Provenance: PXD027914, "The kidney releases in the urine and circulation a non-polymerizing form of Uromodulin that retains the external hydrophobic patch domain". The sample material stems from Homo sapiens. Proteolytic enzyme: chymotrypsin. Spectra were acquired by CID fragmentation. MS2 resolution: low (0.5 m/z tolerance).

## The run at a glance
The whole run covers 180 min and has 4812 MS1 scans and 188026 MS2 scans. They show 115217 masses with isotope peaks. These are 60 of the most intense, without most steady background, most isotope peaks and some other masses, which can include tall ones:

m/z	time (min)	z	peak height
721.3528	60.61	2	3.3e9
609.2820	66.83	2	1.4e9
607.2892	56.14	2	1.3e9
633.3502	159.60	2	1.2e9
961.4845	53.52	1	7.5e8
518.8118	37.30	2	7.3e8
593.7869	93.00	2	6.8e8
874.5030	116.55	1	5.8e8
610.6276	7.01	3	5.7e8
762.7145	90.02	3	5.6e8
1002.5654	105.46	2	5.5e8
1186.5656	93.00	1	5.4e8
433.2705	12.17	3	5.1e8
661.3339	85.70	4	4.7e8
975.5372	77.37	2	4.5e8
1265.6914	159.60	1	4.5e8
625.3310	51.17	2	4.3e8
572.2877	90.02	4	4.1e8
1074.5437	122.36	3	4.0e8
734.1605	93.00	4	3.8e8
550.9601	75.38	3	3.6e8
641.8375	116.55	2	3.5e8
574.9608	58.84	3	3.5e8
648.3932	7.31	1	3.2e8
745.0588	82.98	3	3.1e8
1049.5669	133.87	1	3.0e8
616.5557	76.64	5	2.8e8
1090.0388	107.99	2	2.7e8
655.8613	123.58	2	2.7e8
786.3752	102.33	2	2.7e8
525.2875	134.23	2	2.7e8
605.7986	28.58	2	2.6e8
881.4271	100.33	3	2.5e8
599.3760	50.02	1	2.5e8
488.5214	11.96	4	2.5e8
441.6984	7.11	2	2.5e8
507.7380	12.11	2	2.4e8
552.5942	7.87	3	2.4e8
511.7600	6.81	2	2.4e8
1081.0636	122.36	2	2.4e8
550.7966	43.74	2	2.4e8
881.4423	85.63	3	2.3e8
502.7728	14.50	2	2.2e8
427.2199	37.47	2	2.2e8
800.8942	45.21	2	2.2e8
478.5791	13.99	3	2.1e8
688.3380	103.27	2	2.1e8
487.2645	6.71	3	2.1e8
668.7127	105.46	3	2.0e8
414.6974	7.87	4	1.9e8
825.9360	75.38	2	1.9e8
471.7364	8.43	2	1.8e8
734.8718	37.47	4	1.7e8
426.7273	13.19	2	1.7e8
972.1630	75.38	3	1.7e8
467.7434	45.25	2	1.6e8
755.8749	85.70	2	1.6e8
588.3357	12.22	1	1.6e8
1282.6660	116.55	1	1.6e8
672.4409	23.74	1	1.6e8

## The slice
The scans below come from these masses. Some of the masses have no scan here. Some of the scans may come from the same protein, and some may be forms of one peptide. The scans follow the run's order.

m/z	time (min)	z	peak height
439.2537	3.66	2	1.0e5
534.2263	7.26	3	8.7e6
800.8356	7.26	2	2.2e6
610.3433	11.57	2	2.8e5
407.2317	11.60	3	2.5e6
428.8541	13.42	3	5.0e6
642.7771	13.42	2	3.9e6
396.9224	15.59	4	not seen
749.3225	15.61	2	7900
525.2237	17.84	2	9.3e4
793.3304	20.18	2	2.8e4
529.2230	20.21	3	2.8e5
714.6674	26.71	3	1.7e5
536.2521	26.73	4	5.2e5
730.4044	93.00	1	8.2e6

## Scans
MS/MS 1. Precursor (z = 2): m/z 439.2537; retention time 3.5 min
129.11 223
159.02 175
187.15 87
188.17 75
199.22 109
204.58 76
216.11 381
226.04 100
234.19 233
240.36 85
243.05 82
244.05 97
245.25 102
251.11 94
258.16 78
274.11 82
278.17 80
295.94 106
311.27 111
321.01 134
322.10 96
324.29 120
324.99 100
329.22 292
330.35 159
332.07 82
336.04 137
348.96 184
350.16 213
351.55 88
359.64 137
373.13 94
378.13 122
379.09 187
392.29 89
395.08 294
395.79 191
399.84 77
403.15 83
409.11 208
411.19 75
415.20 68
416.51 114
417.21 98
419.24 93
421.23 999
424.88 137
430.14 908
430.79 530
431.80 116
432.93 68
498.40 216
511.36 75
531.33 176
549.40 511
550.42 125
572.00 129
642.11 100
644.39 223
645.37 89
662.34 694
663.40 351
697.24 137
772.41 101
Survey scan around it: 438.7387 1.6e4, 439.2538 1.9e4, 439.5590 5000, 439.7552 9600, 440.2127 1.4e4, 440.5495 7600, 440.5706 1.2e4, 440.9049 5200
Top hit: SKLTVDKS, probability 0.99
Protein: Immunoglobulin gamma-1 heavy chain (P0DOX5) (or a close relative)
Fragment matches:
mz,ion
234.19,y2
549.40,y5
662.34,y6
395.79,y7++
216.11,b2
329.22,b3
644.39,b6
772.41,b7
311.27,b3-H2O
511.36,b5-H2O
430.14,p-H2O++
550.42,y5 M+1
663.40,y6 M+1

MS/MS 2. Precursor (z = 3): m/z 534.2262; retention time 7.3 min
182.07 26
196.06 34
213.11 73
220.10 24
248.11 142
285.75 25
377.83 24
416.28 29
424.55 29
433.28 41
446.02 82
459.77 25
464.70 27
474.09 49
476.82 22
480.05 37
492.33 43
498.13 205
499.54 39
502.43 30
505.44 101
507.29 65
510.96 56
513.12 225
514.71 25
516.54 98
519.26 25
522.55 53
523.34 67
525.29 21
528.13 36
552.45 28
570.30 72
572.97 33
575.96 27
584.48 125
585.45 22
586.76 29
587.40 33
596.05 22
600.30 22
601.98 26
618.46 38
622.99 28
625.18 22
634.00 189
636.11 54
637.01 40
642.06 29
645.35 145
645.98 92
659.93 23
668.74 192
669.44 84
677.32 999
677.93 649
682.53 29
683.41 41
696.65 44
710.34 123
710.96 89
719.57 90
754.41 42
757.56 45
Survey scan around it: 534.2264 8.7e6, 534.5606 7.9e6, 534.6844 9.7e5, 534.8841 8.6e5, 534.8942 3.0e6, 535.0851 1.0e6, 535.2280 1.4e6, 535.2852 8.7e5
Top hit: SC(+57.02)SVM(+15.99)HEALHNHY, probability 0.99
Protein: Immunoglobulin gamma-1 heavy chain (P0DOX5) (or a close relative)
Fragment matches:
mz,ion
182.07,y1
570.30,y4
683.41,y5
754.41,y6
584.48,y9++
634.00,y10++
677.32,y11++
505.44,y12+++
248.11,b2
516.54,b9++
710.34,b12++
220.10,a2

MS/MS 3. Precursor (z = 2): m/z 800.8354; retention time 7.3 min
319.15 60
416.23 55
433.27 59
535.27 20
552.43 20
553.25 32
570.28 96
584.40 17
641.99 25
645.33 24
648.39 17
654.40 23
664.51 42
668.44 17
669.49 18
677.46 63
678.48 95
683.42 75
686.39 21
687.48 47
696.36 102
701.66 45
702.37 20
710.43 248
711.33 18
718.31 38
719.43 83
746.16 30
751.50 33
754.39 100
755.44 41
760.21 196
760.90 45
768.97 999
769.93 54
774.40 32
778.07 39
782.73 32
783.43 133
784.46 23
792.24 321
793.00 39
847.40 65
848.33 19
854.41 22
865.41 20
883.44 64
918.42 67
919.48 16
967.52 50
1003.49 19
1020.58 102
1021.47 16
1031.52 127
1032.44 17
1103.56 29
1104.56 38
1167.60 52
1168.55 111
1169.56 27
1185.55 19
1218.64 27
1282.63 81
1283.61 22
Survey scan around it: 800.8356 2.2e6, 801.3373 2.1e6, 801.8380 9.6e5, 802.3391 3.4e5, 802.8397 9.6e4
The same neutral mass as scan 2, at another charge and at about the same time. Recurring here: that scan's b12++, y4, y5, y6 and y11++.
Top hit: SC(+57.02)SVM(+15.99)HEALHNHY, probability 0.99
Protein: Immunoglobulin gamma-1 heavy chain (P0DOX5) (or a close relative)
Fragment matches:
mz,ion
319.15,y2
433.27,y3
570.28,y4
683.42,y5
754.39,y6
883.44,y7
1020.58,y8
1167.60,y9
677.46,y11++
718.31,b6
847.40,b7
918.42,b8
1031.52,b9
1168.55,b10
1282.63,b11
710.43,b12++
865.41,y7-H2O
792.24,p-H2O++
755.44,y6 M+1
848.33,b7 M+1
919.48,b8 M+1
1021.47,y8 M+1
1032.44,b9 M+1
1169.56,b10 M+1
1283.61,b11 M+1

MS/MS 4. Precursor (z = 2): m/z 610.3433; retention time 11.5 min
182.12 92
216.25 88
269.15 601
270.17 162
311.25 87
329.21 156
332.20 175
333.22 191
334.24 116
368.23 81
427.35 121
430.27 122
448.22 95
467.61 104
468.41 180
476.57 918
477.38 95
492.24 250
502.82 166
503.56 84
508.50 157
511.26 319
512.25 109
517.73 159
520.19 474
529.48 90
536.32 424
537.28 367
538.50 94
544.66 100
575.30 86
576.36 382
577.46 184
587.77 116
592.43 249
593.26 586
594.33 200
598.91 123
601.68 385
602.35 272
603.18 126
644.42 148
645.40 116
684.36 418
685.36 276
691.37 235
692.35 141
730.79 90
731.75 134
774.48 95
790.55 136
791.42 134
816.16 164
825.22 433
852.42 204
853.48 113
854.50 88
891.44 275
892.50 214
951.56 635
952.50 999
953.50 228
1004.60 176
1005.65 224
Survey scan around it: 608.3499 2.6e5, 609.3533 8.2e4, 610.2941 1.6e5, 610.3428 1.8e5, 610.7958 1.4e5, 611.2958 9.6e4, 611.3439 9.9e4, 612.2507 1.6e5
Against scan 1, this peptide measures about 342.18 Da heavier. Recurring here: that scan's b2, b3 and b6. Shifted by that mass: that scan's y2 to 576.36 (y4 here), y5 to 891.44 (y7 here), y6 to 1004.60 (y8 here).
Top hit: SKLTVDKSRW, probability 0.99
Protein: Immunoglobulin gamma-1 heavy chain (P0DOX5) (or a close relative)
Fragment matches:
mz,ion
448.22,y3
576.36,y4
691.37,y5
790.55,y6
891.44,y7
1004.60,y8
502.82,y8++
216.25,b2
329.21,b3
430.27,b4
529.48,b5
644.42,b6
311.25,b3-H2O
511.26,b5-H2O
601.68,p-H2O++
512.25,b5-H2O M+1
577.46,y4 M+1

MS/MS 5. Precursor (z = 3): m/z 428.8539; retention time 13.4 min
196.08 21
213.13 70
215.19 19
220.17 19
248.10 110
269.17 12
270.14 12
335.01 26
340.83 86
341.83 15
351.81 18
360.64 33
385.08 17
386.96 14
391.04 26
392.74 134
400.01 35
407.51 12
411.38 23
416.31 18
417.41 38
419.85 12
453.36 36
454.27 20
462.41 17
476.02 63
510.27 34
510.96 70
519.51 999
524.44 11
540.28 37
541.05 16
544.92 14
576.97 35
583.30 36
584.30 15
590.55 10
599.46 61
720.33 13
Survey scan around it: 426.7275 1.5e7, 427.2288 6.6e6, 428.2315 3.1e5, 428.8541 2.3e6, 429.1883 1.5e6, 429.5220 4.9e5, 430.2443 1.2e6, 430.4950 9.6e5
Relative to scan 2, the neutral mass is about 316.12 Da lighter. The peaks in common include that scan's b2. Moved by the same mass, divided by the ion's charge: scan 2's y10++ to 476.02 (y8++ here), y11++ to 519.51 (y9++ here), y12+++ to 400.01 (y10+++ here).
Top hit: SC(+57.02)SVMHEALHN, probability 0.99
Protein: Immunoglobulin gamma-1 heavy chain (P0DOX5) (or a close relative)
Fragment matches:
mz,ion
583.30,y5
360.64,y6++
476.02,y8++
519.51,y9++
599.46,y10++
400.01,y10+++
248.10,b2
335.01,b3
576.97,b10++
510.27,y9-H2O++
340.83,y9-H2O+++
584.30,y5 M+1

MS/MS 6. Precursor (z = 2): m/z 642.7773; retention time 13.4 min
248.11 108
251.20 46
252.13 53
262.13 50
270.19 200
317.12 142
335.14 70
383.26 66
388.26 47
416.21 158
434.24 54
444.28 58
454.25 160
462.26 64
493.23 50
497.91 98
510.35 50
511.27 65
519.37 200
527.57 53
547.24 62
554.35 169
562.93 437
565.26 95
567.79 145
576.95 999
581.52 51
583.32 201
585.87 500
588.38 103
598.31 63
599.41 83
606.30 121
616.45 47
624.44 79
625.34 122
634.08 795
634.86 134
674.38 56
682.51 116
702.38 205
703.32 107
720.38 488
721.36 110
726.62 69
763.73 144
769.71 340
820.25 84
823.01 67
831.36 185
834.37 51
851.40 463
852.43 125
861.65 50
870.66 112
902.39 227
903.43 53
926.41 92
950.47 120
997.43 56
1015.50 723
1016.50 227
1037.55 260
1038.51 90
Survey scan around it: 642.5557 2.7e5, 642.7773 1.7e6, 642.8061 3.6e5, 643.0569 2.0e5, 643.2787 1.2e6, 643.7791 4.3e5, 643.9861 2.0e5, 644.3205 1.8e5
The same neutral mass as scan 5, at another charge and at about the same time. Recurring here: scan 5's b2, b3, b10++, y5, y9++ and y10++.
Top hit: SC(+57.02)SVMHEALHN, probability 0.99
Protein: Immunoglobulin gamma-1 heavy chain (P0DOX5) (or a close relative)
Fragment matches:
mz,ion
270.19,y2
383.26,y3
454.25,y4
583.32,y5
720.38,y6
851.40,y7
950.47,y8
1037.55,y9
519.37,y9++
599.41,y10++
248.11,b2
335.14,b3
434.24,b4
565.26,b5
831.36,b7
902.39,b8
1015.50,b9
576.95,b10++
252.13,y2-H2O
834.37,y7-NH3
317.12,b3-H2O
416.21,b4-H2O
547.24,b5-H2O
997.43,b9-H2O
674.38,a6
702.38,b6 or y6-H2O
634.08,p-H2O++
721.36,y6 M+1
852.43,y7 M+1
903.43,b8 M+1
1016.50,b9 M+1
1038.51,y9 M+1

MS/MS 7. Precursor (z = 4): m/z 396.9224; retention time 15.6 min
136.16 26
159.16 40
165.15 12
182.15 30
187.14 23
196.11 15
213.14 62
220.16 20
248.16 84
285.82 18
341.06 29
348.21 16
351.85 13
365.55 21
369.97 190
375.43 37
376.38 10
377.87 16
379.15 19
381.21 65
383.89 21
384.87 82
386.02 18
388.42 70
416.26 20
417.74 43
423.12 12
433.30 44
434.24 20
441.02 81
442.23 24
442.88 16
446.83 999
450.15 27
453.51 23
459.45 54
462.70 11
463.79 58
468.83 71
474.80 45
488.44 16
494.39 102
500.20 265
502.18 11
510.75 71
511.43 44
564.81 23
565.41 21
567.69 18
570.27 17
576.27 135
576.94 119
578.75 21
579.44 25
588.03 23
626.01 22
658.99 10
Compared with scan 2, this peptide measures about 16.00 Da lighter. Recurring here: that scan's b2 and y1. Shifted by that mass, divided by the ion's charge: that scan's y9++ to 576.27, y10++ to 626.01, y12+++ to 500.20.
Top hit: SC(+57.02)SVMHEALHNHY, probability 0.99
Protein: Immunoglobulin gamma-1 heavy chain (P0DOX5) (or a close relative)
Fragment matches:
mz,ion
182.15,y1
510.75,y8++
576.27,y9++
626.01,y10++
446.83,y11+++
500.20,y12+++
248.16,b2
565.41,b5
220.16,a2
384.87,y9+++ or b10+++
136.16,imm(Y)

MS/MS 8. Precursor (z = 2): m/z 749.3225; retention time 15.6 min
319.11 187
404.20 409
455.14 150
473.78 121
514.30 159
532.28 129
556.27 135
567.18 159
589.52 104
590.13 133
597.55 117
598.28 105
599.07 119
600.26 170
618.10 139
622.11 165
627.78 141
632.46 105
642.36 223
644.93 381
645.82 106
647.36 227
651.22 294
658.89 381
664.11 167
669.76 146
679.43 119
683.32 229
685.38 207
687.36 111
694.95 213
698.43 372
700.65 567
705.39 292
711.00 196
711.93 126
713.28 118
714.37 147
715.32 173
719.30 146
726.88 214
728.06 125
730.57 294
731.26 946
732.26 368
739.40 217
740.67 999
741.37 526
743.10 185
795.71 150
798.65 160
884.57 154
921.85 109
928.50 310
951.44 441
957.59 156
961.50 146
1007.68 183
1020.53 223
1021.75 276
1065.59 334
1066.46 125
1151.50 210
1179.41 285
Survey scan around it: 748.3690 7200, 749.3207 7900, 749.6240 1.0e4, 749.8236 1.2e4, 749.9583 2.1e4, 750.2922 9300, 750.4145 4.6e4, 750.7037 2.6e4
Compared with scan 3, this peptide measures about 103.03 Da lighter. Shared peaks include that scan's y5 and y8. Moved by the same mass, divided by the ion's charge: that scan's b9 to 928.50 (b8 here), b10 to 1065.59 (b9 here), b11 to 1179.41 (b10 here), b12++ to 658.89 (b11++ here).
Top hit: C(+57.02)SVMHEALHNHY, probability 0.99
Protein: Immunoglobulin gamma-1 heavy chain (P0DOX5) (or a close relative)
Fragment matches:
mz,ion
683.32,y5
1020.53,y8
1151.50,y9
928.50,b8
1065.59,b9
1179.41,b10
658.89,b11++
319.11,y2 or a3
740.67,p-H2O++
1066.46,b9 M+1

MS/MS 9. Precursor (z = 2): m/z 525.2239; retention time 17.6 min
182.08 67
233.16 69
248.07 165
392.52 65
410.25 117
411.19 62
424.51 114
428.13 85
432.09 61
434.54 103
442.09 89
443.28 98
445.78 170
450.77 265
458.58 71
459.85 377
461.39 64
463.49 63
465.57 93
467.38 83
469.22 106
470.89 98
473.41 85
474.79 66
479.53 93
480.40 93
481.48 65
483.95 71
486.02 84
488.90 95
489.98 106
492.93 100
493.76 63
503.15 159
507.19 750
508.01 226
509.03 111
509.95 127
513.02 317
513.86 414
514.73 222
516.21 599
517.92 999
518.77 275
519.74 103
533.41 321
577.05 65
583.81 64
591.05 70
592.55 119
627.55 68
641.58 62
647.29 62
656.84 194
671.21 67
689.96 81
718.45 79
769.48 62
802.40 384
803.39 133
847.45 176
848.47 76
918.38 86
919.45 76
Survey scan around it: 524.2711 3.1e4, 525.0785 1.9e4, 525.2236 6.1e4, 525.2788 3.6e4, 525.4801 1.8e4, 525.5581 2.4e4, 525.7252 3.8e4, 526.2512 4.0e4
Against scan 3, this peptide measures about 551.22 Da lighter. Recurring here: that scan's b6, b7 and b8. Moved by the same mass: scan 3's y8 to 469.22 (y4 here).
Top hit: SC(+57.02)SVM(+15.99)HEAL, probability 0.99
Protein: Immunoglobulin gamma-1 heavy chain (P0DOX5) (or a close relative)
Fragment matches:
mz,ion
469.22,y4
802.40,y7
248.07,b2
718.45,b6
847.45,b7
918.38,b8
459.85,b8++
516.21,p-H2O++
803.39,y7 M+1
848.47,b7 M+1

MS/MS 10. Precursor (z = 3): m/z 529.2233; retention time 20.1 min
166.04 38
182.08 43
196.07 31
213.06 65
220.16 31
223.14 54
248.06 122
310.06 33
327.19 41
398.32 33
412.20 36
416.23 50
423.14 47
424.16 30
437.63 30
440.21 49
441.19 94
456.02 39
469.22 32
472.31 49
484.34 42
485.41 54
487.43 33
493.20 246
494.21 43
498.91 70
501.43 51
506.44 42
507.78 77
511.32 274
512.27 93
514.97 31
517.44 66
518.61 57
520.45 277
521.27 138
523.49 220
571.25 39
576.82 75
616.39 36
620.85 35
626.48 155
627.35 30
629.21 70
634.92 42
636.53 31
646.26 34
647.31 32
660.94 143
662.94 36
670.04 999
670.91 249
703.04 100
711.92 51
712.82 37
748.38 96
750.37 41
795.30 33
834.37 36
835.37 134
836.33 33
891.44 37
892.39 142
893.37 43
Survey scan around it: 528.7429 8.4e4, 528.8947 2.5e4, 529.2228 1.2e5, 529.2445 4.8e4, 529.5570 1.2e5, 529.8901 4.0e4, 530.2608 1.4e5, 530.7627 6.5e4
Compared with scan 7, the neutral mass is about 0.99 Da heavier. Shared peaks include that scan's b2, y1 and y10++.
Top hit: SC(+57.02)SVMHEALHN(+0.98)HY, probability 0.95
Protein: Immunoglobulin gamma-1 heavy chain (P0DOX5) (or a close relative)
Fragment matches:
mz,ion
182.08,y1
571.25,y4
511.32,y8++
626.48,y10++
670.04,y11++
248.06,b2
703.04,b12++
660.94,y11-H2O++
220.16,a2
523.49,p-H2O+++

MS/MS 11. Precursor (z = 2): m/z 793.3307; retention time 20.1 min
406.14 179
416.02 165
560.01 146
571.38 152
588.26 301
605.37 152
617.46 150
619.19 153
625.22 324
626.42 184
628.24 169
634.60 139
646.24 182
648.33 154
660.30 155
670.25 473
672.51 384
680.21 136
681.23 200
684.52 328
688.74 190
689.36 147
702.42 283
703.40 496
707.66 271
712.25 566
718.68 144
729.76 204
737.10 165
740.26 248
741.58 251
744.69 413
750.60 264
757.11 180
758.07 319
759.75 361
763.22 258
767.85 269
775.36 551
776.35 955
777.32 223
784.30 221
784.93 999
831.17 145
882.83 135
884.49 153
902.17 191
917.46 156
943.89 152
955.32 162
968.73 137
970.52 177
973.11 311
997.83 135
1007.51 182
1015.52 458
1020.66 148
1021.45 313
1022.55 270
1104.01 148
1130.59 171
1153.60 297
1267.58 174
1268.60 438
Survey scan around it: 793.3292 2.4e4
Compared with scan 6, the neutral mass is about 301.11 Da heavier. Shared peaks include that scan's b9. Shifted by that mass, divided by the ion's charge: scan 6's y2 to 571.38 (y4 here), y3 to 684.52 (y5 here), y5 to 884.49 (y7 here), y6 to 1021.45 (y8 here), y9++ to 670.25 (y11++ here).
Top hit: SC(+57.02)SVMHEALHN(+0.98)HY, probability 0.85
Protein: Immunoglobulin gamma-1 heavy chain (P0DOX5) (or a close relative)
Fragment matches:
mz,ion
571.38,y4
684.52,y5
884.49,y7
1021.45,y8
670.25,y11++
702.42,b6
1015.52,b9
1267.58,b11
784.30,p-H2O++

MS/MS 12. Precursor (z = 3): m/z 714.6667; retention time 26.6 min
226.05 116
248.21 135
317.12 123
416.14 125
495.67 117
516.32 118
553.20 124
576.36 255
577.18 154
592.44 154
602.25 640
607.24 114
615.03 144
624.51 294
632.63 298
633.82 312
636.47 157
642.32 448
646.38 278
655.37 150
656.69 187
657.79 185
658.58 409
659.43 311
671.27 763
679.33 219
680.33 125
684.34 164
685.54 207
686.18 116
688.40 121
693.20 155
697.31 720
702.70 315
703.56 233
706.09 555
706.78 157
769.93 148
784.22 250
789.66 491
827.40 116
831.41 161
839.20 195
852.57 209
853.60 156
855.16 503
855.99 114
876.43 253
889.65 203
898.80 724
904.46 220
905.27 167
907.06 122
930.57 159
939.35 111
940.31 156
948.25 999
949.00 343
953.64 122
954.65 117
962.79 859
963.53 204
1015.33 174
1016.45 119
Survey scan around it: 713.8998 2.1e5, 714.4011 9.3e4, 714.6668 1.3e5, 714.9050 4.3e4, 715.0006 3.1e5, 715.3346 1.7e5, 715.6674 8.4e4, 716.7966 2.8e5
Relative to scan 7, the neutral mass is about 557.32 Da heavier. Recurring here: scan 7's b2. Moved by the same mass, divided by the ion's charge: scan 7's y8++ to 789.66 (y13++ here), y9++ to 855.16 (y14++ here), y10++ to 904.46 (y15++ here), y11+++ to 632.63 (y16+++ here).
Top hit: SC(+57.02)SVMHEALHNHYTQKSL, probability 0.99
Protein: Immunoglobulin gamma-1 heavy chain (P0DOX5) (or a close relative)
Fragment matches:
mz,ion
576.36,y5
876.43,y7
656.69,y11++
789.66,y13++
855.16,y14++
904.46,y15++
948.25,y16++
632.63,y16+++
248.21,b2
831.41,b7
1015.33,b9
633.82,b11++
702.70,b12++
784.22,b13++
898.80,b15++
962.79,b16++
642.32,b16+++
671.27,b17+++
317.12,b3-H2O
684.34,b6-H2O
953.64,b16-H2O++
416.14,b4-H2O or b7++
1016.45,b9 M+1

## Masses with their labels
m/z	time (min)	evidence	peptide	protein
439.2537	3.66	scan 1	SKLTVDKS	Immunoglobulin gamma-1 heavy chain (P0DOX5) (or a close relative)
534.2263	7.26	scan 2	SC(+57.02)SVM(+15.99)HEALHNHY	Immunoglobulin gamma-1 heavy chain (P0DOX5) (or a close relative)
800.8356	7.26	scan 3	SC(+57.02)SVM(+15.99)HEALHNHY	Immunoglobulin gamma-1 heavy chain (P0DOX5) (or a close relative)
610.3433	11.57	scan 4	SKLTVDKSRW	Immunoglobulin gamma-1 heavy chain (P0DOX5) (or a close relative)
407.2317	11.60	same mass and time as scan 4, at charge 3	SKLTVDKSRW	Immunoglobulin gamma-1 heavy chain (P0DOX5) (or a close relative)
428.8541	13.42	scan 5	SC(+57.02)SVMHEALHN	Immunoglobulin gamma-1 heavy chain (P0DOX5) (or a close relative)
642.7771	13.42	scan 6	SC(+57.02)SVMHEALHN	Immunoglobulin gamma-1 heavy chain (P0DOX5) (or a close relative)
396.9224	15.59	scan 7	SC(+57.02)SVMHEALHNHY	Immunoglobulin gamma-1 heavy chain (P0DOX5) (or a close relative)
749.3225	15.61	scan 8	C(+57.02)SVMHEALHNHY	Immunoglobulin gamma-1 heavy chain (P0DOX5) (or a close relative)
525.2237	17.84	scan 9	SC(+57.02)SVM(+15.99)HEAL	Immunoglobulin gamma-1 heavy chain (P0DOX5) (or a close relative)
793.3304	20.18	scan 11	SC(+57.02)SVMHEALHN(+0.98)HY	Immunoglobulin gamma-1 heavy chain (P0DOX5) (or a close relative)
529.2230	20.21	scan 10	SC(+57.02)SVMHEALHN(+0.98)HY	Immunoglobulin gamma-1 heavy chain (P0DOX5) (or a close relative)
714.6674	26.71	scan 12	SC(+57.02)SVMHEALHNHYTQKSL	Immunoglobulin gamma-1 heavy chain (P0DOX5) (or a close relative)
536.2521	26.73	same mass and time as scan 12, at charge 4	SC(+57.02)SVMHEALHNHYTQKSL	Immunoglobulin gamma-1 heavy chain (P0DOX5) (or a close relative)
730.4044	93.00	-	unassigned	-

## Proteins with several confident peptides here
- Scans 1, 2, 3, 4, 5, 6, 7, 8, 9, 10, 11 and 12: 7 peptides of Immunoglobulin gamma-1 heavy chain (P0DOX5). These scans cover residues 410-419 and 426-443 of its 449 residues. Each could also come from a close relative.